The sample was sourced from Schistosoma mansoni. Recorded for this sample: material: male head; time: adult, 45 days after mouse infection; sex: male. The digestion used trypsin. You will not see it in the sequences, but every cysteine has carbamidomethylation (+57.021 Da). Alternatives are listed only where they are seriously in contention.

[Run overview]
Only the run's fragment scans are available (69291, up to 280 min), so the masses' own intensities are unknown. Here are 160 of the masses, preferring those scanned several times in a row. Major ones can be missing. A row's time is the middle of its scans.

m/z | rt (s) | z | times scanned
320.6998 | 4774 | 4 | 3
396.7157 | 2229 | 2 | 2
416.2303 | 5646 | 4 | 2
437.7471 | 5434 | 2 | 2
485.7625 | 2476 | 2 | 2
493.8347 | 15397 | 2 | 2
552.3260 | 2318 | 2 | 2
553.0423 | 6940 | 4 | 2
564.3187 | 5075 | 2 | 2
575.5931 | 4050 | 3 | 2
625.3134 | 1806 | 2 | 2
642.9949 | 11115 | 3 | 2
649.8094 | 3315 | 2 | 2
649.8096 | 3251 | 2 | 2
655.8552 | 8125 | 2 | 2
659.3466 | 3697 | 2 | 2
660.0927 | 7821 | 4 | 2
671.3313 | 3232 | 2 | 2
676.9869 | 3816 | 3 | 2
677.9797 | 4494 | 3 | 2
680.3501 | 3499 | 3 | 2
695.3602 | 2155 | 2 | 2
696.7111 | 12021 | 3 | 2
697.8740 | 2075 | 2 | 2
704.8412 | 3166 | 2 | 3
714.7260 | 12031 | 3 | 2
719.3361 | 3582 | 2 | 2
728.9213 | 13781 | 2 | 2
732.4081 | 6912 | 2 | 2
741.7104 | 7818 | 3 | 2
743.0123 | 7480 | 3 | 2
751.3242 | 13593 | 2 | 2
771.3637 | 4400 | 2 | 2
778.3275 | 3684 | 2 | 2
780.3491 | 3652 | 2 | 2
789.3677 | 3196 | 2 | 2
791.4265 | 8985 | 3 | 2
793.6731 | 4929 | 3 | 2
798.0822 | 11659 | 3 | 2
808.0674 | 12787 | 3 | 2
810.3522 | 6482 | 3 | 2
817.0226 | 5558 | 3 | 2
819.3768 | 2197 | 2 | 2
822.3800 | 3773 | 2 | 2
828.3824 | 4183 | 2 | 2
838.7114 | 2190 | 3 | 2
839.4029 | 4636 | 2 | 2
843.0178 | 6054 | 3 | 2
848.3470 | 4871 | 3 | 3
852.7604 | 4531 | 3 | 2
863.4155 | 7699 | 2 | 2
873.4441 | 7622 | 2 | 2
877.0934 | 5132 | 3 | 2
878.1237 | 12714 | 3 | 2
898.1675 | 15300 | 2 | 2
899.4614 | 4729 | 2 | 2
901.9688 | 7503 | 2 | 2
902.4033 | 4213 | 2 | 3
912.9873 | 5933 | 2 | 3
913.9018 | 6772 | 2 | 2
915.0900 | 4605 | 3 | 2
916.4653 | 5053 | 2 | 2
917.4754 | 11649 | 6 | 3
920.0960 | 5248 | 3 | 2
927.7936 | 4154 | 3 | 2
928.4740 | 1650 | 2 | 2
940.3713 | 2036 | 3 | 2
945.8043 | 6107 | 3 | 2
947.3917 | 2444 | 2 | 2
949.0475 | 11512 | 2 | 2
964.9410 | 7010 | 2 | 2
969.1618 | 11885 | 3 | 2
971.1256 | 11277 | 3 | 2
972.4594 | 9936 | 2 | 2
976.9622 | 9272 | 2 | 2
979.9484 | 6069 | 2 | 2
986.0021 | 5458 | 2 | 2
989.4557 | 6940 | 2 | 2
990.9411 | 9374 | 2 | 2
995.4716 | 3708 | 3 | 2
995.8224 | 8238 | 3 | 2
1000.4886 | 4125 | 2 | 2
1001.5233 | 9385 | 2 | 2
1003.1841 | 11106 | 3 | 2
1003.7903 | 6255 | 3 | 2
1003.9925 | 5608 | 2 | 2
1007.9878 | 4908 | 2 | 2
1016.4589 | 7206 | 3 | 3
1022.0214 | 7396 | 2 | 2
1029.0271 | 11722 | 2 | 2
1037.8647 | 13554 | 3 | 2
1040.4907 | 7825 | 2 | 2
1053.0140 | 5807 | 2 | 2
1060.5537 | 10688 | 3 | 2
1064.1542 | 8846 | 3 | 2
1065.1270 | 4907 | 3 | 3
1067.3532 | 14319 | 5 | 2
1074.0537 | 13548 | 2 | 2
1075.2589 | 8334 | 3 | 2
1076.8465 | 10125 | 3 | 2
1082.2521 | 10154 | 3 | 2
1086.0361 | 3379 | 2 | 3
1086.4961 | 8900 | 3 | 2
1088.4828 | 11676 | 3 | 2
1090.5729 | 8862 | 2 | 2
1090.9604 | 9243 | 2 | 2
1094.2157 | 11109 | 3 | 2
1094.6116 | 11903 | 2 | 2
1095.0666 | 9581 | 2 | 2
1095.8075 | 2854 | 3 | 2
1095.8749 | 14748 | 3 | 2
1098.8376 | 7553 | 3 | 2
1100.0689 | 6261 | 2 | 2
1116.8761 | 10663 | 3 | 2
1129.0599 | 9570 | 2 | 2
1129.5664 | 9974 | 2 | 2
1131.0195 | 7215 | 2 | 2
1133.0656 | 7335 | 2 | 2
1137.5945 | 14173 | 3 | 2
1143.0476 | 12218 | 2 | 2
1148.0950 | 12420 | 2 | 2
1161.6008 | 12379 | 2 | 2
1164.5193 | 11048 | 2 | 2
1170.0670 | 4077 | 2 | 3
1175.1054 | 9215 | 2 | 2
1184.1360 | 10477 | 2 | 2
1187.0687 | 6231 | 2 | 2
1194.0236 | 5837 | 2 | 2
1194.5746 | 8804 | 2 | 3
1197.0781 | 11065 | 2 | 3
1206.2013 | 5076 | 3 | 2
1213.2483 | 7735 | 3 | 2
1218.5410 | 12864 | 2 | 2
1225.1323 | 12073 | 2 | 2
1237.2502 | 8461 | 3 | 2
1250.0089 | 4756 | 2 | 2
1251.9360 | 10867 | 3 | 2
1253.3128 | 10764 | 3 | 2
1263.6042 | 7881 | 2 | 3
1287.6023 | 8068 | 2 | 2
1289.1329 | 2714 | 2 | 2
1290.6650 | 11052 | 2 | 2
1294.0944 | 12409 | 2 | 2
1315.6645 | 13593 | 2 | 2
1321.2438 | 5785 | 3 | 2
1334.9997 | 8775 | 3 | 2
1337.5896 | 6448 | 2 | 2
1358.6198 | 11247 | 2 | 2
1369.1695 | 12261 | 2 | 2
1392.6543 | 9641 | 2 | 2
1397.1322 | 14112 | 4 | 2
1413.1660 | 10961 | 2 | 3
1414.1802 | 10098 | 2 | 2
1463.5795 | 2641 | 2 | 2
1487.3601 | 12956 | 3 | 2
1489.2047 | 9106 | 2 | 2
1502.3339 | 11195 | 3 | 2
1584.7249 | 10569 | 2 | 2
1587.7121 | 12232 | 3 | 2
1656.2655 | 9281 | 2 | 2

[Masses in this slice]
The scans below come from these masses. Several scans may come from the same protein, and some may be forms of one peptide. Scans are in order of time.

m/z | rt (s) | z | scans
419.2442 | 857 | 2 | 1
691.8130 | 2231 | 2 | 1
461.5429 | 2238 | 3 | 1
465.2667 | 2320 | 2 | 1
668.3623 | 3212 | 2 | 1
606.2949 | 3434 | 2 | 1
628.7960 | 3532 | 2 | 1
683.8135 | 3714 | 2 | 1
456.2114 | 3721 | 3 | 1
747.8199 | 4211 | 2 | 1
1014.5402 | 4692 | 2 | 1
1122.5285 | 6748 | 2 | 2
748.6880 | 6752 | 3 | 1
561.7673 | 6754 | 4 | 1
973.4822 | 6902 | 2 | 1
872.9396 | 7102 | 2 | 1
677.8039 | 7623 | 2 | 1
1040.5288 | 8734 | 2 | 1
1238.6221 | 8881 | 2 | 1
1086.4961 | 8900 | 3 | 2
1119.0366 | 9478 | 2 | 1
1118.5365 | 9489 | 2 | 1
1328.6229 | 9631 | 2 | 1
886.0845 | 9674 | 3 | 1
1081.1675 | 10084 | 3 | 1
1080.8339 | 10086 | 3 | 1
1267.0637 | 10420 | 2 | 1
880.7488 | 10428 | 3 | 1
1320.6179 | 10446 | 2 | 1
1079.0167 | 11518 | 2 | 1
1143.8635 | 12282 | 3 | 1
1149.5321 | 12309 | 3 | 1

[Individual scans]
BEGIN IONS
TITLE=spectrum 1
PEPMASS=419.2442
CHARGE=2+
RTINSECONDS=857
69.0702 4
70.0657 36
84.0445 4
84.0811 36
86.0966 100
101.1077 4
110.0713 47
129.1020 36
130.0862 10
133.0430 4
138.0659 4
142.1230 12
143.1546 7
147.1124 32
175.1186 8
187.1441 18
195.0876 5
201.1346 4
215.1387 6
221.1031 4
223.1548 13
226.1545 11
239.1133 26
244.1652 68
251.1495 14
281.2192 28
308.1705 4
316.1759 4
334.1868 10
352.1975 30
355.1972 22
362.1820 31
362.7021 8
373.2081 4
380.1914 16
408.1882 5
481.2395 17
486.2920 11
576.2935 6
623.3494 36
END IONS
Peptide call: ITHIEPK
Certainty: 0.80
Not ruled out: LTHIEPK (prob. 0.20)
Ion assignments for the leading candidate: y1 (147.1124), y2 (244.1652), y3 (373.2081), y4 (486.2920), y5 (623.3494), y6++ (362.7021), b2 (215.1387), b3 (352.1975), y1-H2O (129.1020), y1-NH3 (130.0862), y2-H2O (226.1545), y3-H2O (355.1972), b3-H2O (334.1868), a2 (187.1441), internal TH-H2O (221.1031), internal HI-CO (223.1548), internal TH (239.1133), internal HI (251.1495), internal HIE-H2O (362.1820), internal HIE (380.1914), internal THIE (481.2395), imm P (70.0657), imm E-H2O (84.0445), imm K-NH3 (84.0811), imm L/I (86.0966), imm K (101.1077), imm H (110.0713)

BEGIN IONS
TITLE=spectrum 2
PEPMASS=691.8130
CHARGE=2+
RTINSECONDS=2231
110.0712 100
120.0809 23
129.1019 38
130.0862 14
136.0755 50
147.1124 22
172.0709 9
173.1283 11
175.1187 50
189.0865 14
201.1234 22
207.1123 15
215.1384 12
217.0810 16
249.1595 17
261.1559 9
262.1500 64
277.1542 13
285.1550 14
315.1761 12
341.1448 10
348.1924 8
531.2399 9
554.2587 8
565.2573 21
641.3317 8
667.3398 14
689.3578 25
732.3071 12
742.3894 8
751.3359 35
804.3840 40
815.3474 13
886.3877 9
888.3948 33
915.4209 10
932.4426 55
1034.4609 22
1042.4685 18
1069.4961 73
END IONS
Peptide call: IYAM(+15.99)HWSTDSR
Certainty: 0.99
Ion assignments: y1 (175.1187), y2 (262.1500), y5 (565.2573), y6 (751.3359), y7 (888.3948), b2 (277.1542), b3 (348.1924), y9-CH4SO (1042.4685), a2 (249.1595), internal ST (189.0865), internal TD (217.0810), imm H (110.0712), imm Y (136.0755)

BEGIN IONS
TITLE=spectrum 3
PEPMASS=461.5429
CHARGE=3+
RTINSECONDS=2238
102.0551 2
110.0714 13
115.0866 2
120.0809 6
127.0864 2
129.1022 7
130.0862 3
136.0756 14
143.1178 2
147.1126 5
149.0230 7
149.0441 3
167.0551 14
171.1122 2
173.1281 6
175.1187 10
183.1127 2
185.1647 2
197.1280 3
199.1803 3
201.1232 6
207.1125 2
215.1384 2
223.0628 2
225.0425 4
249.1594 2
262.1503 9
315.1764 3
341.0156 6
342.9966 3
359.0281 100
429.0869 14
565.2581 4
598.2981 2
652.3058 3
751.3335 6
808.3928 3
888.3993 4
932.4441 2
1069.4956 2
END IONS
Same neutral mass as scan 2, in a different charge state and at about the same time. The peaks in common include scan 2's y1, y2, y5, y6 and y7.
Peptide call: IYAM(+15.99)HWSTDSR
Certainty: 0.99
Ion assignments: y1 (175.1187), y2 (262.1503), y5 (565.2581), y6 (751.3335), y7 (888.3993), a2 (249.1594), imm H (110.0714), imm Y (136.0756)

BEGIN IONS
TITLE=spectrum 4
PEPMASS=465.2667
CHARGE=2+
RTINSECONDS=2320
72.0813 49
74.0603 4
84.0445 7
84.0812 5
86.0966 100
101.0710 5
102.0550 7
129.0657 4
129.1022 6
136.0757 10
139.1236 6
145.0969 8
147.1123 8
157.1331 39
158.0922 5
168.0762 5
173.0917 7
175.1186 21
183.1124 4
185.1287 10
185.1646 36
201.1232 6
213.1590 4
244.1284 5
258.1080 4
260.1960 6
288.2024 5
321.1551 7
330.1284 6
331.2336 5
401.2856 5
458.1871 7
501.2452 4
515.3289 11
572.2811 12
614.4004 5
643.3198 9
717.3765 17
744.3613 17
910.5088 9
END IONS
Peptide call: QGEVNLIR as its M+1 isotope
Certainty: 0.80
Not ruled out: VIGAEEALK (prob. 0.15)
Ion assignments for the leading candidate: y1 (175.1186), y2 (288.2024), y3 (401.2856), y4 (515.3289), y5 (614.4004), b2-H2O (168.0762), a1 (101.0710), a2 (158.0922), imm V (72.0813), imm E-H2O (84.0445), imm L/I (86.0966), imm E (102.0550)
Probably mixed in: AITAAYYR, charge 2, m/z 464.75; its peaks: b2 (185.1287), y3 (501.2452), y4 (572.2811), y5 (643.3198), y6 (744.3613)

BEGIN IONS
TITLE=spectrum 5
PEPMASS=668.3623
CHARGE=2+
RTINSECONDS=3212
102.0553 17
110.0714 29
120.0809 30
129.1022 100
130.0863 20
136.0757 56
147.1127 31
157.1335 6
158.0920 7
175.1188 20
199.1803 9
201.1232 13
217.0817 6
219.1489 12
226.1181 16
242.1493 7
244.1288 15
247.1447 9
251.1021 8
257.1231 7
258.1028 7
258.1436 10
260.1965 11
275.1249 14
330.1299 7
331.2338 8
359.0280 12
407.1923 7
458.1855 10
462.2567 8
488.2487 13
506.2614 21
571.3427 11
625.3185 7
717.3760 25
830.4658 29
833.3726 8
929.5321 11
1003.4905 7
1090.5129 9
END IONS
Peptide call: YDKVIGAEEALK
Certainty: 0.99
Ion assignments: y1 (147.1127), y2 (260.1965), y3 (331.2338), y7 (717.3760), y8 (830.4658), y9 (929.5321), b3 (407.1923), b4 (506.2614), y1-H2O (129.1022), y1-NH3 (130.0863), b4-H2O (488.2487), a2 (251.1021), internal IGA (242.1493), internal AEE (330.1299), imm E (102.0553), imm Y (136.0757)

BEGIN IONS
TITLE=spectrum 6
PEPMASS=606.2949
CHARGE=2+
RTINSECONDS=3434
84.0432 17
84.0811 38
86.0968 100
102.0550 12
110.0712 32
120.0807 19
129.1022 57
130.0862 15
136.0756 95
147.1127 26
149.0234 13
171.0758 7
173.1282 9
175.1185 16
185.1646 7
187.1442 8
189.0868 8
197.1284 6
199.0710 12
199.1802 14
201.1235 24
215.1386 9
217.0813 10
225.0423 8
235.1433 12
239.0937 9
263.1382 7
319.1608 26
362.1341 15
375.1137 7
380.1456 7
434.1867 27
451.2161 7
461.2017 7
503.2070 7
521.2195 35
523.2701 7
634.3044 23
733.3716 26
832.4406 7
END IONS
Peptide call: ESYVVLSN(+0.98)GDK
Certainty: 0.99
Ion assignments: y1 (147.1127), y3 (319.1608), y4 (434.1867), y5 (521.2195), y6 (634.3044), y7 (733.3716), y8 (832.4406), b2 (217.0813), b3 (380.1456), y1-H2O (129.1022), y1-NH3 (130.0862), y5-H2O (503.2070), b2-H2O (199.0710), b3-H2O (362.1341), b4-H2O (461.2017), a1 (102.0550), a2 (189.0868), internal LS-CO (173.1282), internal LS (201.1235), internal YV-CO (235.1433), internal YV (263.1382), internal SN(+0.98)GD (375.1137), imm E-H2O (84.0432), imm K-NH3 (84.0811), imm L/I (86.0968), imm Y (136.0756)

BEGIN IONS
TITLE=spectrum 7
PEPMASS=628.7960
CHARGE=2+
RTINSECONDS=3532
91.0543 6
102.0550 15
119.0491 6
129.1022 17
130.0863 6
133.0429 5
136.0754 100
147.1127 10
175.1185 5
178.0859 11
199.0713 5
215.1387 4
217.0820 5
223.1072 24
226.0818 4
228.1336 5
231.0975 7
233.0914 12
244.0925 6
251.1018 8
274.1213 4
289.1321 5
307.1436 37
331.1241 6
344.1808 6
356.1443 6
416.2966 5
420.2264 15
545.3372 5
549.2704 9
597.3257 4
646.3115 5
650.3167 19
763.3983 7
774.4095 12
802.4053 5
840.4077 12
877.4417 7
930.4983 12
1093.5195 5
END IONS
Peptide call: YSENLTEICK
Certainty: 0.99
Ion assignments: y1 (147.1127), y2 (307.1436), y3 (420.2264), y4 (549.2704), y5 (650.3167), y6 (763.3983), y7 (877.4417), y9 (1093.5195), b2 (251.1018), y1-H2O (129.1022), y1-NH3 (130.0863), y2-H2O (289.1321), b2-H2O (233.0914), a2 (223.1072), internal SE-H2O (199.0713), internal LT (215.1387), internal SE (217.0820), internal EN-H2O (226.0818), internal NL (228.1336), internal TE (231.0975), internal EN (244.0925), internal IC (274.1213), internal SEN (331.1241), internal LTE (344.1808), imm E (102.0550), imm C(cam) (133.0429), imm Y (136.0754)
Probably mixed in: KPEEINELGVNDELRK, charge 3, m/z 628.33; its peaks: y3 (416.2966), y4 (545.3372), b5 (597.3257), y6 (774.4095), b7 (840.4077), y8 (930.4983)

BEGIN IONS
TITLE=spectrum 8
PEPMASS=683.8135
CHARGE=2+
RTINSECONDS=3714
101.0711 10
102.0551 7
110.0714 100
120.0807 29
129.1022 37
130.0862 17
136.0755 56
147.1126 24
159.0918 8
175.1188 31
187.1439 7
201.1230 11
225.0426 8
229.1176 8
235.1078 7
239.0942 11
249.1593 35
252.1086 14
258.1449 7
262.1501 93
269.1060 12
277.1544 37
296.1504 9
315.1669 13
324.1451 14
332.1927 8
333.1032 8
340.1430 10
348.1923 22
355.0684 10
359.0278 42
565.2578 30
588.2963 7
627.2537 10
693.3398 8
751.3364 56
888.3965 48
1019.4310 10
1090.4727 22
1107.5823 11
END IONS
Against scan 3, this peptide measures about 15.99 Da lighter. The peaks in common include scan 3's y1, y2, y5, y6 and y7.
Peptide call: IYAMHWSTDSR
Certainty: 0.99
Ion assignments: y1 (175.1188), y2 (262.1501), y5 (565.2578), y6 (751.3364), y7 (888.3965), y8 (1019.4310), y9 (1090.4727), b2 (277.1544), b3 (348.1923), a2 (249.1593), internal YA (235.1078), internal MH (269.1060), internal HW-CO (296.1504), internal HW (324.1451), internal AMH (340.1430), imm H (110.0714), imm Y (136.0755), imm W (159.0918)

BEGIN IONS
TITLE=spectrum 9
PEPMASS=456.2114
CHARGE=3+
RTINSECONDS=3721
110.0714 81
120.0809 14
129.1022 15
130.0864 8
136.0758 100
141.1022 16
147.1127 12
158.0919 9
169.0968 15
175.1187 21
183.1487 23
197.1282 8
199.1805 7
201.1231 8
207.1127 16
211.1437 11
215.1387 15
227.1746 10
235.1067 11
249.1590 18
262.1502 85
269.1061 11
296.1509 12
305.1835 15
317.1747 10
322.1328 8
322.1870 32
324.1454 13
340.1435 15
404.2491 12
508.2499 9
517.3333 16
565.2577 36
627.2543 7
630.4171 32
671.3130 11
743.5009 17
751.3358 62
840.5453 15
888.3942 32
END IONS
The same neutral mass as scan 8, at another charge and at about the same time. The peaks in common include that scan's y1, y2, y5, y6 and y7.
Peptide call: IYAMHWSTDSR
Certainty: 0.99
Ion assignments: y1 (175.1187), y2 (262.1502), y5 (565.2577), y6 (751.3358), y7 (888.3942), y1-NH3 (158.0919), a2 (249.1590), internal YA-CO (207.1127), internal YA (235.1067), internal MH (269.1061), internal HW-CO (296.1509), internal HW (324.1454), internal AMH (340.1435), imm H (110.0714), imm Y (136.0758)

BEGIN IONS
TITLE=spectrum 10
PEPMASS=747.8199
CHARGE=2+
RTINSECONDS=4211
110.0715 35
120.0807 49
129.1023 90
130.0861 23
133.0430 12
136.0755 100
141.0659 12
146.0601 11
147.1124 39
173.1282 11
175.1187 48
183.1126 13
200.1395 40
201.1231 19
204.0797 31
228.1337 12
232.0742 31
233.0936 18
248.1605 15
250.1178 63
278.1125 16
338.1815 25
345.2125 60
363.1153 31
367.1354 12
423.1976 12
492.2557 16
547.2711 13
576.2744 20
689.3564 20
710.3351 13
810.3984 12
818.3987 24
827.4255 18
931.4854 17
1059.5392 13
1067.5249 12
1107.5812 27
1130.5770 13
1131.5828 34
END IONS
Peptide call: NYADSSFYSDPTK
Certainty: 0.99
Ion assignments: y1 (147.1124), y2 (248.1605), y3 (345.2125), y5 (547.2711), y6 (710.3351), b2 (278.1125), y1-H2O (129.1023), y1-NH3 (130.0861), a2 (250.1178), imm F (120.0807), imm Y (136.0755)
Probably mixed in: CAMAQIEIGQSER, charge 2, m/z 746.85; its peaks: y1 (175.1187), b2 (232.0742), b3 (363.1153), y5 (576.2744), y6 (689.3564), y7 (818.3987), y8 (931.4854), y9 (1059.5392), y10 (1130.5770)

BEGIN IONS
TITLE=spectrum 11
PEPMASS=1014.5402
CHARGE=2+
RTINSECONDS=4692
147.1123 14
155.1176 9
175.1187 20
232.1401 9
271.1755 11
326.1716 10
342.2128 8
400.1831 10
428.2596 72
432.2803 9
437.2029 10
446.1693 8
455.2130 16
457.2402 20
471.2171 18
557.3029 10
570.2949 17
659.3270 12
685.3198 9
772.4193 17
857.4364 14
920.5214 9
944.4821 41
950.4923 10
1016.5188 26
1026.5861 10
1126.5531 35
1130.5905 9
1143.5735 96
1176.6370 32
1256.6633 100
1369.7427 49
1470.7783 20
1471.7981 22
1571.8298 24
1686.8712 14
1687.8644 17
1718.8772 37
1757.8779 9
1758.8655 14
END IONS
Peptide call: KAAADTTLLQASSNVEPVGR
Certainty: 0.99
Ion assignments: y1 (175.1187), y2 (232.1401), y4 (428.2596), y5 (557.3029), y8 (857.4364), y9 (944.4821), y11 (1143.5735), y12 (1256.6633), y13 (1369.7427), y14 (1470.7783), y15 (1571.8298), y16 (1686.8712), y17 (1757.8779), y19++ (950.4923), b3 (271.1755), b4 (342.2128), b5 (457.2402), b7 (659.3270), b8 (772.4193), y11-NH3 (1126.5531), internal VEP (326.1716), y16 13C (1687.8644)

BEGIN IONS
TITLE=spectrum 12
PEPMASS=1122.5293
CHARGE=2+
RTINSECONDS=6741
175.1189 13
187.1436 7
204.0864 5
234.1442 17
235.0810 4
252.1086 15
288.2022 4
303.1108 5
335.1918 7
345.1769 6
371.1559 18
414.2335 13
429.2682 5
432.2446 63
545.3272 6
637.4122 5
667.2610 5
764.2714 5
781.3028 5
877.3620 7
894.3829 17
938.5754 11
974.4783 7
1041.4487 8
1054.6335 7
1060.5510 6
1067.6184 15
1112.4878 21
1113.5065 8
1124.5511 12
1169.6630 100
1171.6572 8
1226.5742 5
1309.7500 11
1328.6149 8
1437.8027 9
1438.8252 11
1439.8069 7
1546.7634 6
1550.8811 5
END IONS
Peptide call: HNHYDNIFALGDCAALPTSK
Certainty: 0.99
Ion assignments: y2 (234.1442), y3 (335.1918), y4 (432.2446), y5 (545.3272), b2 (252.1086), b5 (667.2610), b6 (781.3028), b7 (894.3829), b8 (1041.4487), b9 (1112.4878), y4-H2O (414.2335), b2-NH3 (235.0810), b3-H2O (371.1559), b6-NH3 (764.2714), b7-NH3 (877.3620), internal CAA (303.1108)

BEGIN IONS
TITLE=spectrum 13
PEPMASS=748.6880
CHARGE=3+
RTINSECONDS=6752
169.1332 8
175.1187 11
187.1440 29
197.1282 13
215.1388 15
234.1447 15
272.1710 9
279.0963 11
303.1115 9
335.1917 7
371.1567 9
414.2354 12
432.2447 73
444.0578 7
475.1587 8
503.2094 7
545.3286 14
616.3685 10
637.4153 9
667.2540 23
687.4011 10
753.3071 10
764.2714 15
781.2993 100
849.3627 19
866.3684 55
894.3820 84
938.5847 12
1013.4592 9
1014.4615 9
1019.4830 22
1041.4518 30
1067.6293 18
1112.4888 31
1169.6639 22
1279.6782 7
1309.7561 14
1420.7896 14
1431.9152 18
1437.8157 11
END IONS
Same neutral mass as scan 12, in a different charge state and at about the same time. Recurring here: that scan's b6, b7, b8, b9, y2, y3, y4 and y5.
Peptide call: HNHYDNIFALGDCAALPTSK
Certainty: 0.99
Ion assignments: y2 (234.1447), y3 (335.1917), y4 (432.2447), y5 (545.3286), y6 (616.3685), y7 (687.4011), y10 (1019.4830), b5 (667.2540), b6 (781.2993), b7 (894.3820), b8 (1041.4518), b9 (1112.4888), y4-H2O (414.2354), b3-H2O (371.1567), b6-NH3 (764.2714), a6 (753.3071), a8 (1013.4592), internal YD (279.0963), internal CAA (303.1115), a8 13C (1014.4615)

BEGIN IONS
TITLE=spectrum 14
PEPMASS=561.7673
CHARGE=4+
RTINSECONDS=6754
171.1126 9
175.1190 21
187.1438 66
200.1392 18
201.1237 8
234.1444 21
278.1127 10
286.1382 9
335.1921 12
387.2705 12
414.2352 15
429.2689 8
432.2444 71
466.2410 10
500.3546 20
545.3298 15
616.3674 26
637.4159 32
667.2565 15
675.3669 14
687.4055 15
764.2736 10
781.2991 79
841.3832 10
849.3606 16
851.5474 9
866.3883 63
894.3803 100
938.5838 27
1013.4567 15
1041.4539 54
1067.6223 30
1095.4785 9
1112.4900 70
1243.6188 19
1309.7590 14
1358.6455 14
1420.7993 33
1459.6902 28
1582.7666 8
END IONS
The same neutral mass as scan 13, at another charge and at about the same time. The peaks in common include that scan's b8, b9, y2, y3, y4, y5, y6 and y7.
Peptide call: HNHYDNIFALGDCAALPTSK
Certainty: 0.99
Ion assignments: y2 (234.1444), y3 (335.1921), y4 (432.2444), y5 (545.3298), y6 (616.3674), y7 (687.4055), b5 (667.2565), b6 (781.2991), b7 (894.3803), b8 (1041.4539), b9 (1112.4900), y4-H2O (414.2352), b6-NH3 (764.2736), a7 (866.3883), a8 (1013.4567), internal LG (171.1126), internal LGD (286.1382)

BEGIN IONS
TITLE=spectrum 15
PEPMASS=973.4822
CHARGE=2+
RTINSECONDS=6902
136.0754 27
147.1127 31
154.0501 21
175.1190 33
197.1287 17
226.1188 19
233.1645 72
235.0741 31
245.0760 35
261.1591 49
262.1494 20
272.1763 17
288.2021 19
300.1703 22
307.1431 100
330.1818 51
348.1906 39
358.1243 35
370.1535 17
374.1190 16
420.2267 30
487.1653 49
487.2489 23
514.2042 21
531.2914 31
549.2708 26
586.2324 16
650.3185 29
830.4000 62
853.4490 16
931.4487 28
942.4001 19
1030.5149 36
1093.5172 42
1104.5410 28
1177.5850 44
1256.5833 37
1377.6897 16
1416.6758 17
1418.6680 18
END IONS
Against scan 7, this peptide measures about 689.37 Da heavier. Shared peaks include that scan's y1, y2, y3, y4, y5 and y9.
Peptide call: LFSVDKYSENLTEICK
Certainty: 0.99
Ion assignments: y1 (147.1127), y2 (307.1431), y3 (420.2267), y4 (549.2708), y5 (650.3185), y9 (1093.5172), y10 (1256.5833), b2 (261.1591), b3 (348.1906), b7 (853.4490), b3-H2O (330.1818), a2 (233.1645), imm Y (136.0754)
Probably mixed in: SM(+15.99)VDDAVFCHSHNNLFVTPSDNELR, charge 3, m/z 974.10; its peaks: y1 (175.1190), b2 (235.0741), y2 (288.2021), y4 (531.2914), y7 (830.4000), y8 (931.4487), y9 (1030.5149), y10 (1177.5850)

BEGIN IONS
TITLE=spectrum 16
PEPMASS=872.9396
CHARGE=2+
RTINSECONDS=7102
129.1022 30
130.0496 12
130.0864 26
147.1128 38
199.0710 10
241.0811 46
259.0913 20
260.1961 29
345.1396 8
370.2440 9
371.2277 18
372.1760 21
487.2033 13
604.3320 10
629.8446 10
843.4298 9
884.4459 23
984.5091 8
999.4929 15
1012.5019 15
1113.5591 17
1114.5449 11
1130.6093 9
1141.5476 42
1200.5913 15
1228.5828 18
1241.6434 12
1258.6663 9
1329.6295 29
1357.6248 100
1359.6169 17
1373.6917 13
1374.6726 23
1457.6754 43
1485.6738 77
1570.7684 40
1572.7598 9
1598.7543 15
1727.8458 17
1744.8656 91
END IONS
Peptide call: (+42.01)-SELDQLRQESEQLK
Certainty: 0.99
Ion assignments: y1 (147.1128), y2 (260.1961), y5 (604.3320), y9 (1130.6093), y10 (1258.6663), y10++ (629.8446), y11 (1373.6917), b1 (130.0496), b2 (259.0913), b3 (372.1760), b4 (487.2033), b7 (884.4459), b8 (1012.5019), b9 (1141.5476), b10 (1228.5828), b11 (1357.6248), b12 (1485.6738), b13 (1598.7543), y1-H2O (129.1022), y1-NH3 (130.0864), y3-H2O (370.2440), y3-NH3 (371.2277), y7-H2O (843.4298), y10-NH3 (1241.6434), b2-H2O (241.0811), a8 (984.5091), a9 (1113.5591), a10 (1200.5913), a11 (1329.6295), a12 (1457.6754), a13 (1570.7684), p (1744.8656), internal QES (345.1396)

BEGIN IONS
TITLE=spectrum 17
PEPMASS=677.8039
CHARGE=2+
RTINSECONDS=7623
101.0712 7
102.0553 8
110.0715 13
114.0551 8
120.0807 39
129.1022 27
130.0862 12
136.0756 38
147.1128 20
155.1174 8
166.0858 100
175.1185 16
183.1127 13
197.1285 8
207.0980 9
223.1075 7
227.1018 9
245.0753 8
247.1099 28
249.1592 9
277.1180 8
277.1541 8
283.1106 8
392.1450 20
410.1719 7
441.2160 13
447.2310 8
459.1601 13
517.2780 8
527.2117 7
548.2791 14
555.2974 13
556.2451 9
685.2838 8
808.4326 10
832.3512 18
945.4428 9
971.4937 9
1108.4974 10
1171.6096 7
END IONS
Peptide call: VM(+15.99)YLFEDYMK
Certainty: 0.99
Ion assignments: y1 (147.1128), y3 (441.2160), y4 (556.2451), y5 (685.2838), y6 (832.3512), y7 (945.4428), y8 (1108.4974), b2 (247.1099), b3 (410.1719), y1-H2O (129.1022), y1-NH3 (130.0862), b2-CH4SO (183.1127), internal FED (392.1450), imm E (102.0553), imm F (120.0807), imm Y (136.0756)

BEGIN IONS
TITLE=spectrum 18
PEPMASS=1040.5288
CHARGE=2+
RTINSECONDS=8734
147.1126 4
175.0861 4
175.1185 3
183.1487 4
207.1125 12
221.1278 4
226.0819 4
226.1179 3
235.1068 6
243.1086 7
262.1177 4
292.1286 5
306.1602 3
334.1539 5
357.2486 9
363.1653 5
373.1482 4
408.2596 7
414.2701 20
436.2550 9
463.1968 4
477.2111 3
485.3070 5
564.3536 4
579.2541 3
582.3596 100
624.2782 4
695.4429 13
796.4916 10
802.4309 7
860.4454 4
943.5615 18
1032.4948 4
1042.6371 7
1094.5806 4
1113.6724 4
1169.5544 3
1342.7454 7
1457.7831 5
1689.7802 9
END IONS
Peptide call: AYQNFNGGN(+0.98)AVFTLPAGPIK
Certainty: 0.80
Not ruled out: AYQNFN(+0.98)GGNAVFTLPAGPIK (prob. 0.15)
Ion assignments for the leading candidate: y1 (147.1126), y3 (357.2486), y4 (414.2701), y5 (485.3070), y6 (582.3596), y7 (695.4429), y8 (796.4916), y9 (943.5615), y10 (1042.6371), y11 (1113.6724), y14 (1342.7454), y16++ (802.4309), b2 (235.1068), b3 (363.1653), b4 (477.2111), b5 (624.2782), a2 (207.1125), internal PAG (226.1179), internal QN (243.1086), internal NF (262.1177), internal YQ (292.1286), internal PAGPI (436.2550)

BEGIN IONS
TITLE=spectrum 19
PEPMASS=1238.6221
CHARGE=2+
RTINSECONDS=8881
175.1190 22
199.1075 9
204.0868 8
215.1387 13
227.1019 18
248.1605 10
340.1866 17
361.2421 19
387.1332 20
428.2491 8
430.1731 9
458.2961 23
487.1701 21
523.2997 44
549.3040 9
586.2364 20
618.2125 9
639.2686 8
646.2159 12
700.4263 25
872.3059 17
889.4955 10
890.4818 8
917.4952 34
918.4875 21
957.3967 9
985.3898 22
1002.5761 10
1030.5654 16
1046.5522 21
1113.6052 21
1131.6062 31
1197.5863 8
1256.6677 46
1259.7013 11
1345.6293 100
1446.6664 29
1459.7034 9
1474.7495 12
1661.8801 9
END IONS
Peptide call: IKYDFLHITPPMCCPEILTK
Certainty: 0.90
Ion assignments: y2 (248.1605), y3 (361.2421), y6 (700.4263), y11 (1345.6293), y12 (1446.6664), b7 (917.4952), b8 (1030.5654), b9 (1131.6062), b9-H2O (1113.6052), a7 (889.4955), a8 (1002.5761), internal PEI (340.1866), internal CPE (387.1332), internal PPMCC (646.2159)

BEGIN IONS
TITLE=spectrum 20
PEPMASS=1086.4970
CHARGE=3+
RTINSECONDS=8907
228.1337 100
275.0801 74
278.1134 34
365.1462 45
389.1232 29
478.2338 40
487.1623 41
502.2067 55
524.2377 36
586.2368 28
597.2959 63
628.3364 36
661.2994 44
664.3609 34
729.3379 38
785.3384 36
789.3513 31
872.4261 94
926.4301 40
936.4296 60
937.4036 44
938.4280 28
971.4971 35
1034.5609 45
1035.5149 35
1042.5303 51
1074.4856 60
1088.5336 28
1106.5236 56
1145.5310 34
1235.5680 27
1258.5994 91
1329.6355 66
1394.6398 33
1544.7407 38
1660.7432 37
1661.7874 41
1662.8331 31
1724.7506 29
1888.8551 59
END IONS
Peptide call: NINCNLSYNLVEVDSQ(+0.98)ASEAVFQHM(+15.99)ETK
Certainty: 0.40
Not ruled out: NINCNLSYNLVEVDSQASEAVFQHM(+15.99)ETK as its M+1 isotope (prob. 0.20); NINCNLSYN(+0.98)LVEVDSQASEAVFQHM(+15.99)ETK (prob. 0.15); another sequence or form (prob. 0.25)
Ion assignments for the leading candidate: y4 (524.2377), y5 (661.2994), y6 (789.3513), y7 (936.4296), y9 (1106.5236), y10 (1235.5680), y15 (1724.7506), b2 (228.1337), b4 (502.2067), b6 (729.3379), y5-CH4SO (597.2959), y7-CH4SO (872.4261), y8-CH4SO (971.4971), y9-CH4SO (1042.5303), y9-H2O (1088.5336), y11-CH4SO (1258.5994), y12-CH4SO (1329.6355), y15-CH4SO (1660.7432), y17-CH4SO (1888.8551), y19-NH3++ (1074.4856), internal SYN (365.1462), internal NCN (389.1232)

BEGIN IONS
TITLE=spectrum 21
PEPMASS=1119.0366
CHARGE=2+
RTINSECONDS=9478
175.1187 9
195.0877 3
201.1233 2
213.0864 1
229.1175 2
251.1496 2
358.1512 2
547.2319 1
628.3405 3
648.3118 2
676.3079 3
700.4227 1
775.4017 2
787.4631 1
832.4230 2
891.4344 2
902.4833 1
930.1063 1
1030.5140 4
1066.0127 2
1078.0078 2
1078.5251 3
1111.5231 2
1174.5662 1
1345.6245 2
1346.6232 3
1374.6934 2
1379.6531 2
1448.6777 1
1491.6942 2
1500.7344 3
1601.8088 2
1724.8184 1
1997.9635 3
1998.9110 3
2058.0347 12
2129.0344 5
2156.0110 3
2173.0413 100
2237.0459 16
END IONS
Peptide call: YDFLHITPPMCCPEILTK as its M+2 isotope
Certainty: 0.60
Not ruled out: another sequence or form (prob. 0.40)
Ion assignments: y6 (700.4227), y11 (1345.6245), b5 (676.3079), a5 (648.3118), y11 13C (1346.6232)

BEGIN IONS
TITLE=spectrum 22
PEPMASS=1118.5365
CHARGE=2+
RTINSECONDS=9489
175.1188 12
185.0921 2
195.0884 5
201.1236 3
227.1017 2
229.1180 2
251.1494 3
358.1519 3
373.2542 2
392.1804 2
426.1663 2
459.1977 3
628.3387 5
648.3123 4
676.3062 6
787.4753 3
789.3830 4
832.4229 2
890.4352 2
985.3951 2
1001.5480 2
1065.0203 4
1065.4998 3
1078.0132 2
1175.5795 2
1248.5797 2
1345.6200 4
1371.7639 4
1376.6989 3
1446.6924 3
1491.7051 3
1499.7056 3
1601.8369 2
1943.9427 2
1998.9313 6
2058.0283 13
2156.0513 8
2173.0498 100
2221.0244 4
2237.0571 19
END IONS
Peptide call: YDFLHITPPMCCPEILTK as its M+1 isotope
Certainty: 0.85
Not ruled out: another sequence or form (prob. 0.15)
Ion assignments: y10 (1248.5797), y11 (1345.6200), y12 (1446.6924), b3 (426.1663), b5 (676.3062), b6 (789.3830), b7 (890.4352), a5 (648.3123)

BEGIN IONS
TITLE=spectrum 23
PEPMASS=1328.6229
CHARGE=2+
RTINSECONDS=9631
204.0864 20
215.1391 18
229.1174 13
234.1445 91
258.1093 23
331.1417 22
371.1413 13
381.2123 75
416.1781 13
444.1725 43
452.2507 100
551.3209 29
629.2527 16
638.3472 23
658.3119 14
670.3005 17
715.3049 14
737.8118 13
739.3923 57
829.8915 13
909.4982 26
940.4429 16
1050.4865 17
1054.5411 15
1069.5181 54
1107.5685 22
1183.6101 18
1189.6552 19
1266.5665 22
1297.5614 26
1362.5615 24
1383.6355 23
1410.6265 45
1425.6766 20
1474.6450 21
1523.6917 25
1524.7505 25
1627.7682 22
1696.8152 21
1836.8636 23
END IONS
Peptide call: ADQEIGM(+15.99)FSHDNIICGITSVAFSK
Certainty: 0.99
Ion assignments: y2 (234.1445), y3 (381.2123), y4 (452.2507), y5 (551.3209), y6 (638.3472), y7 (739.3923), y9 (909.4982), y10 (1069.5181), y14 (1524.7505), y19++ (1050.4865), b4 (444.1725), b13 (1474.6450), b13++ (737.8118), b13-CH4SO (1410.6265), a4 (416.1781), internal IT (215.1391), internal QE (258.1093), internal ICG (331.1417)

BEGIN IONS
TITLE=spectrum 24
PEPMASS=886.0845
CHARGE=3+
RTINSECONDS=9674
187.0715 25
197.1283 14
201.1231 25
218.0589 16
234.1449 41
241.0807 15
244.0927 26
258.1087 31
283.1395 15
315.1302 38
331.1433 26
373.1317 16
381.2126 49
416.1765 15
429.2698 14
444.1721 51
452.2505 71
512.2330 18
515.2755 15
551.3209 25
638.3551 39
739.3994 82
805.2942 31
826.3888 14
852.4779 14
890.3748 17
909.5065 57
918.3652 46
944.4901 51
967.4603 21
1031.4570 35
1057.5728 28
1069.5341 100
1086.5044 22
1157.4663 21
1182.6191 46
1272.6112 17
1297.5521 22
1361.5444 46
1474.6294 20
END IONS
Same neutral mass as scan 23, in a different charge state. Shared peaks include scan 23's y2, y3, y4, y5, y6, y7, y9 and y10.
Peptide call: ADQEIGM(+15.99)FSHDNIICGITSVAFSK
Certainty: 0.99
Ion assignments: y2 (234.1449), y3 (381.2126), y4 (452.2505), y5 (551.3209), y6 (638.3551), y7 (739.3994), y8 (852.4779), y9 (909.5065), y10 (1069.5341), y11 (1182.6191), b2 (187.0715), b3 (315.1302), b4 (444.1721), b12 (1361.5444), b13 (1474.6294), b8-H2O (890.3748), b12-CH4SO (1297.5521), a4 (416.1765), internal CG (218.0589), internal DQ (244.0927), internal QE (258.1087), internal ICG (331.1433)

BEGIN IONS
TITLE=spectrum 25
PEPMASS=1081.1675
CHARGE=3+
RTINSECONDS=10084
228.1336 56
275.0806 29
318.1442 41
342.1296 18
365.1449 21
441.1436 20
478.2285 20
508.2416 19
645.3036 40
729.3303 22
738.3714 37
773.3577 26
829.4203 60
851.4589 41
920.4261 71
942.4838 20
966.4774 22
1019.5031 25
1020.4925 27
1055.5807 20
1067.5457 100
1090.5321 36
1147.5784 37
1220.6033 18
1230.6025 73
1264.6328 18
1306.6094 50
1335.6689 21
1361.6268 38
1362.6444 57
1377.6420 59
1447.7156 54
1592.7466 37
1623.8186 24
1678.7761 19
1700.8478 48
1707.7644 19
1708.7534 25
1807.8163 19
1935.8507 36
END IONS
Peptide call: NINCNLSYNLVEVDSQASEAVFQHMETK as its M+1 isotope
Certainty: 0.70
Not ruled out: NINCNLSYN(+0.98)LVEVDSQASEAVFQHMETK (prob. 0.15); another sequence or form (prob. 0.15)
Ion assignments for the leading candidate: y4 (508.2416), y5 (645.3036), y6 (773.3577), y7 (920.4261), y8 (1019.5031), y9 (1090.5321), y11 (1306.6094), y12 (1377.6420), y14 (1592.7466), y15 (1707.7644), y17 (1935.8507), b2 (228.1336), b6 (729.3303), y24-NH3++ (1361.6268), internal SYN (365.1449), internal NLSY (478.2285), y15 13C (1708.7534)

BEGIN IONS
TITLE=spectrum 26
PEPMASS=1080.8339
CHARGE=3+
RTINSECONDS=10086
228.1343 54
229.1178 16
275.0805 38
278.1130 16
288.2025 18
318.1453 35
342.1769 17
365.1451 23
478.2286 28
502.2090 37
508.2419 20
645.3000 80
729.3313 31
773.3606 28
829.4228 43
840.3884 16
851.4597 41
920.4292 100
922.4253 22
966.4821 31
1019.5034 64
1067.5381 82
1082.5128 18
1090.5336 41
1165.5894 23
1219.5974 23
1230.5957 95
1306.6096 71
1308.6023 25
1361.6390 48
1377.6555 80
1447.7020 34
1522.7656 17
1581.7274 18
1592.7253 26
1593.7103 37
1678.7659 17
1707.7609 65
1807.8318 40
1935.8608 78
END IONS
Peptide call: NINCNLSYNLVEVDSQASEAVFQHMETK
Certainty: 0.99
Ion assignments: y4 (508.2419), y5 (645.3000), y6 (773.3606), y7 (920.4292), y8 (1019.5034), y9 (1090.5336), y10 (1219.5974), y11 (1306.6096), y12 (1377.6555), y14 (1592.7253), y15 (1707.7609), y17 (1935.8608), b2 (228.1343), b3 (342.1769), b4 (502.2090), b6 (729.3313), y24-NH3++ (1361.6390), internal VE (229.1178), internal NC (275.0805), internal YN (278.1130), internal SYN (365.1451), internal NLSY (478.2286)

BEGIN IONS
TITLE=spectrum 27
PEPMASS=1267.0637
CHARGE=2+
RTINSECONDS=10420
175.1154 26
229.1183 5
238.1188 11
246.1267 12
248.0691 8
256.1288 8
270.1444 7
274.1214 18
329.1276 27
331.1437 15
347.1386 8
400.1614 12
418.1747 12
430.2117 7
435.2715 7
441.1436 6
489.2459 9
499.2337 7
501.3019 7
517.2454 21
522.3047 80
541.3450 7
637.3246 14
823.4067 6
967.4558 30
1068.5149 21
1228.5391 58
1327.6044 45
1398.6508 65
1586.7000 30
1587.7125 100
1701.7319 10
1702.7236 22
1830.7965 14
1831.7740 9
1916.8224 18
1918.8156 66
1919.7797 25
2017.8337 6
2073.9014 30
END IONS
Peptide call: VSCLGVSEDGMAVCTGSWDSFLR
Certainty: 0.99
Ion assignments: y3 (435.2715), y4 (522.3047), y5 (637.3246), y6 (823.4067), y8 (967.4558), y9 (1068.5149), y10 (1228.5391), y11 (1327.6044), y12 (1398.6508), y14 (1586.7000), y15 (1701.7319), y16 (1830.7965), y19 (2073.9014), b3 (347.1386), b5 (517.2454), b3-H2O (329.1276), b5-H2O (499.2337), a5 (489.2459), internal CL-CO (246.1267), internal SC (248.0691), internal CL (274.1214), internal CLG (331.1437), internal SCLG (418.1747), internal CLGV (430.2117)

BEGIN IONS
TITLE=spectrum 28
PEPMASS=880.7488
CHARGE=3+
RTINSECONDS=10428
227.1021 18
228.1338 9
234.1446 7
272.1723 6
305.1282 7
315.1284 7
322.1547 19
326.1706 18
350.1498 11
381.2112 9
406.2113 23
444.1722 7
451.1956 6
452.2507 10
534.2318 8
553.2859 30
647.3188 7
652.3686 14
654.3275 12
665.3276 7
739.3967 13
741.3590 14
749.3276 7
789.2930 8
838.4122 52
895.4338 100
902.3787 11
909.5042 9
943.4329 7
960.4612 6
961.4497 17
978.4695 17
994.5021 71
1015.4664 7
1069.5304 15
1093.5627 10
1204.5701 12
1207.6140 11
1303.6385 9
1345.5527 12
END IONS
Compared with scan 23, the neutral mass is about 16.01 Da lighter. Recurring here: that scan's b4, y2, y3, y4, y7, y9 and y10.
Peptide call: ADQEIGMFSHDNIICGITSVAFSK
Certainty: 0.90
Ion assignments: y2 (234.1446), y3 (381.2112), y4 (452.2507), y7 (739.3967), y9 (909.5042), y10 (1069.5304), b3 (315.1284), b4 (444.1722), b12 (1345.5527)

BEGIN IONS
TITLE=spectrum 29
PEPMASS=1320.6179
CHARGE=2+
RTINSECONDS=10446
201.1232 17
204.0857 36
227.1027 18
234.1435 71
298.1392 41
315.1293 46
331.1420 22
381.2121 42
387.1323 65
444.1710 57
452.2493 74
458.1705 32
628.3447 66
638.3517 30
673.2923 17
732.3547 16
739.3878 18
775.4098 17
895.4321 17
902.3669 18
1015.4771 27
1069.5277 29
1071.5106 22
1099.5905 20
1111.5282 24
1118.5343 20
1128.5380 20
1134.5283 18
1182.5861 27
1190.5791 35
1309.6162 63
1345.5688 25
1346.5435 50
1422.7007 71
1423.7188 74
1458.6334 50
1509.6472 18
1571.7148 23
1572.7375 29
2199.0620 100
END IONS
Same neutral mass as scan 28, at another charge and at about the same time. Recurring here: that scan's b3, b4, b12, y2, y3, y4, y7 and y10.
Peptide call: ADQEIGMFSHDNIICGITSVAFSK
Certainty: 0.90
Ion assignments: y2 (234.1435), y3 (381.2121), y4 (452.2493), y6 (638.3517), y7 (739.3878), y10 (1069.5277), b3 (315.1293), b4 (444.1710), b12 (1345.5688), b13 (1458.6334), b14 (1571.7148), internal ICG (331.1420)

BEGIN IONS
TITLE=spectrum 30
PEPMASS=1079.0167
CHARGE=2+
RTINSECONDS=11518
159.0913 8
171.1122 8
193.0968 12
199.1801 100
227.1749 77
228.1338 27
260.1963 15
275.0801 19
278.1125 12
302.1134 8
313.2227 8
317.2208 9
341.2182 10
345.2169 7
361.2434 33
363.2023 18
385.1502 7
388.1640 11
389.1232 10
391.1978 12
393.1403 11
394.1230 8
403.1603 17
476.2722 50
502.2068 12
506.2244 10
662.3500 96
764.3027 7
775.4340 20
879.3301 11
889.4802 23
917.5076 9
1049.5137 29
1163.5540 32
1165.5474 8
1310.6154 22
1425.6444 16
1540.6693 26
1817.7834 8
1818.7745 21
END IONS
Peptide call: LLLGGYDDFNCNIWDTLK
Certainty: 0.99
Ion assignments: y2 (260.1963), y3 (361.2434), y4 (476.2722), y5 (662.3500), y6 (775.4340), y7 (889.4802), y8 (1049.5137), y9 (1163.5540), y10 (1310.6154), y11 (1425.6444), y12 (1540.6693), y15 (1817.7834), b2 (227.1749), a2 (199.1801), internal LG (171.1122), internal NI (228.1338), internal NC (275.0801), internal GGY (278.1125), internal WD (302.1134), internal LLGG (341.2182), internal WDT-H2O (385.1502), internal CNI (388.1640), internal NCN (389.1232), internal LGGY (391.1978), internal GGYD (393.1403), internal YDD (394.1230), internal WDT (403.1603), internal NCNI (502.2068), imm W (159.0913)

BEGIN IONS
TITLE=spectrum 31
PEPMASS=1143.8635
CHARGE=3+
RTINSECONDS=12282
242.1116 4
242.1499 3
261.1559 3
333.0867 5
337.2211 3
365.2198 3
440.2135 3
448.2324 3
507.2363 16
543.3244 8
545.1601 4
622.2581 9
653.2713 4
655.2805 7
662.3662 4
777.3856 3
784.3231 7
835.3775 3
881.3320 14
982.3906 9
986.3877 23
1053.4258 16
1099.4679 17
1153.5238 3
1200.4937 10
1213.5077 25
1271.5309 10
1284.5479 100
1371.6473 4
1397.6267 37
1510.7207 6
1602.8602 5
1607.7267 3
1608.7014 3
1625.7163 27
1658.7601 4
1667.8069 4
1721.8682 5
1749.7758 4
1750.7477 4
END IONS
Peptide call: (-17.03)-QTFTGHESDINAIIFFPSGLAFATGSDDATCR
Certainty: 0.99
Ion assignments: y4 (507.2363), y5 (622.2581), y8 (881.3320), y9 (982.3906), y10 (1053.4258), y11 (1200.4937), y12 (1271.5309), y16 (1625.7163), b6 (655.2805), b7 (784.3231), b9 (986.3877), b10 (1099.4679), b11 (1213.5077), b12 (1284.5479), b13 (1397.6267), b14 (1510.7207), y16-H2O (1607.7267), y16-NH3 (1608.7014), internal PSG (242.1116), internal GLA (242.1499)

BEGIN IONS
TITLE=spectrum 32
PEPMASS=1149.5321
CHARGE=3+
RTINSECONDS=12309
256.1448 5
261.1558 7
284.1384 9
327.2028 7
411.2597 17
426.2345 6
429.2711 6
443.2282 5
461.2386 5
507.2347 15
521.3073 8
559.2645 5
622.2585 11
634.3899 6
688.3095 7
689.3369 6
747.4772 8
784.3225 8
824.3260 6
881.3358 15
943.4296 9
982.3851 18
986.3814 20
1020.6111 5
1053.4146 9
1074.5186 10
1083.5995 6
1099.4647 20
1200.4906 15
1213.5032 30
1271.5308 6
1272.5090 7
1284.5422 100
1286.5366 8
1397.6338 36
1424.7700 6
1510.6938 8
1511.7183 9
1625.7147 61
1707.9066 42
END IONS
Against scan 31, the neutral mass is about 17.01 Da heavier. Recurring here: scan 31's y4, y5, y8, y9, y10, y11, y12 and y16.
Peptide call: QTFTGHESDINAIIFFPSGLAFATGSDDATCR
Certainty: 0.90
Ion assignments: y4 (507.2347), y5 (622.2585), y7 (824.3260), y8 (881.3358), y9 (982.3851), y10 (1053.4146), y11 (1200.4906), y12 (1271.5308), y16 (1625.7147), b7-NH3 (784.3225), b9-NH3 (986.3814), b10-NH3 (1099.4647), b11-NH3 (1213.5032), b12-NH3 (1284.5422), b13-NH3 (1397.6338), b14-NH3 (1510.6938), internal PSGLA (426.2345)
Probably mixed in: TIITYPWFQESSVILFLNK, charge 2, m/z 1150.13; its peaks: y2 (261.1558), b4 (429.2711), y4 (521.3073), y5 (634.3899), y6 (747.4772), y9 (1020.6111), y12 (1424.7700), y14 (1707.9066)

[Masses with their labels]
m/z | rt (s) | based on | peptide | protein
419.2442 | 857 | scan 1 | ITHIEPK (I or L uncertain) | Sulfide:quinone oxidoreductase, mitochondrial (A0A3Q0KGN3)
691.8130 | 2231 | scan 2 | IYAM(+15.99)HWSTDSR | Guanine nucleotide-binding protein subunit beta (A0A3Q0KC86)
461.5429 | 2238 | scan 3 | IYAM(+15.99)HWSTDSR | Guanine nucleotide-binding protein subunit beta (A0A3Q0KC86)
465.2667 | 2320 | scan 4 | QGEVNLIR as its M+1 isotope (uncertain) | -
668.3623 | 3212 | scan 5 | YDKVIGAEEALK | Sulfide:quinone oxidoreductase, mitochondrial (A0A3Q0KGN3)
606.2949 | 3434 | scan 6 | ESYVVLSN(+0.98)GDK | Sulfide:quinone oxidoreductase, mitochondrial (A0A3Q0KGN3)
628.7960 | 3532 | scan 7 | YSENLTEICK | Sulfide:quinone oxidoreductase, mitochondrial (A0A3Q0KGN3)
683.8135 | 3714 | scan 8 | IYAMHWSTDSR | Guanine nucleotide-binding protein subunit beta (A0A3Q0KC86)
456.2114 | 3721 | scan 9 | IYAMHWSTDSR | Guanine nucleotide-binding protein subunit beta (A0A3Q0KC86)
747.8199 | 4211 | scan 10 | NYADSSFYSDPTK | PDZ domain-containing protein (A0A3Q0KKX8)
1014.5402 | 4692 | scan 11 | KAAADTTLLQASSNVEPVGR | Guanine nucleotide-binding protein subunit beta (A0A3Q0KC86)
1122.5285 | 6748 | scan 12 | HNHYDNIFALGDCAALPTSK | Sulfide:quinone oxidoreductase, mitochondrial (A0A3Q0KGN3)
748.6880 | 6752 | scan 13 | HNHYDNIFALGDCAALPTSK | Sulfide:quinone oxidoreductase, mitochondrial (A0A3Q0KGN3)
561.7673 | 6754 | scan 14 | HNHYDNIFALGDCAALPTSK | Sulfide:quinone oxidoreductase, mitochondrial (A0A3Q0KGN3)
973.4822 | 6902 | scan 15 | LFSVDKYSENLTEICK | Sulfide:quinone oxidoreductase, mitochondrial (A0A3Q0KGN3)
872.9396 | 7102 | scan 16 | (+42.01)-SELDQLRQESEQLK | Guanine nucleotide-binding protein subunit beta (A0A3Q0KC86)
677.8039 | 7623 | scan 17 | VM(+15.99)YLFEDYMK | Sulfide:quinone oxidoreductase, mitochondrial (A0A3Q0KGN3)
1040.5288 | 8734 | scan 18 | AYQNFNGGN(+0.98)AVFTLPAGPIK (site uncertain) | Sulfide:quinone oxidoreductase, mitochondrial (A0A3Q0KGN3)
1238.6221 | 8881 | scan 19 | IKYDFLHITPPMCCPEILTK | Sulfide:quinone oxidoreductase, mitochondrial (A0A3Q0KGN3)
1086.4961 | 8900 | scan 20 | NINCNLSYNLVEVDSQ(+0.98)ASEAVFQHM(+15.99)ETK (only a guess) | Sulfide:quinone oxidoreductase, mitochondrial (A0A3Q0KGN3), if the peptide is right
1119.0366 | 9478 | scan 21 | YDFLHITPPMCCPEILTK as its M+2 isotope (uncertain) | Sulfide:quinone oxidoreductase, mitochondrial (A0A3Q0KGN3), if the peptide is right
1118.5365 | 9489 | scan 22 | YDFLHITPPMCCPEILTK as its M+1 isotope | Sulfide:quinone oxidoreductase, mitochondrial (A0A3Q0KGN3)
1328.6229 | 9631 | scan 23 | ADQEIGM(+15.99)FSHDNIICGITSVAFSK | Guanine nucleotide-binding protein subunit beta (A0A3Q0KC86)
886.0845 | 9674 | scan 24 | ADQEIGM(+15.99)FSHDNIICGITSVAFSK | Guanine nucleotide-binding protein subunit beta (A0A3Q0KC86)
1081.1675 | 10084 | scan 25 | NINCNLSYNLVEVDSQASEAVFQHMETK as its M+1 isotope (uncertain) | Sulfide:quinone oxidoreductase, mitochondrial (A0A3Q0KGN3)
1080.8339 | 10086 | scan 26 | NINCNLSYNLVEVDSQASEAVFQHMETK | Sulfide:quinone oxidoreductase, mitochondrial (A0A3Q0KGN3)
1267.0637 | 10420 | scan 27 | VSCLGVSEDGMAVCTGSWDSFLR | Guanine nucleotide-binding protein subunit beta (A0A3Q0KC86)
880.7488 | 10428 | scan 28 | ADQEIGMFSHDNIICGITSVAFSK | Guanine nucleotide-binding protein subunit beta (A0A3Q0KC86)
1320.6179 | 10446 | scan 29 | ADQEIGMFSHDNIICGITSVAFSK | Guanine nucleotide-binding protein subunit beta (A0A3Q0KC86)
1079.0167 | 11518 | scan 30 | LLLGGYDDFNCNIWDTLK | Guanine nucleotide-binding protein subunit beta (A0A3Q0KC86)
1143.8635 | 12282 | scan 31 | (-17.03)-QTFTGHESDINAIIFFPSGLAFATGSDDATCR | Guanine nucleotide-binding protein subunit beta (A0A3Q0KC86)
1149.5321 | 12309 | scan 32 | QTFTGHESDINAIIFFPSGLAFATGSDDATCR | Guanine nucleotide-binding protein subunit beta (A0A3Q0KC86)

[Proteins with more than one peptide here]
- Scans 1, 5, 6, 7, 12, 13, 14, 15, 17, 18, 19, 22, 25 and 26: 11 peptides of Sulfide:quinone oxidoreductase, mitochondrial (A0A3Q0KGN3). These scans cover residues 151-168, 184-195, 215-234, 242-251, 270-285, 288-315, 320-339 and 361-380 of its 494 residues. Scans 20 and 21 may belong here too.
- Scans 2, 3, 8, 9, 11, 16, 23, 24, 27, 28, 29, 30, 31 and 32: 7 peptides of Guanine nucleotide-binding protein subunit beta (A0A3Q0KC86). These scans cover residues 2-15, 22-41, 57-67, 219-250, 256-279, 283-300 and 314-336 of its 339 residues.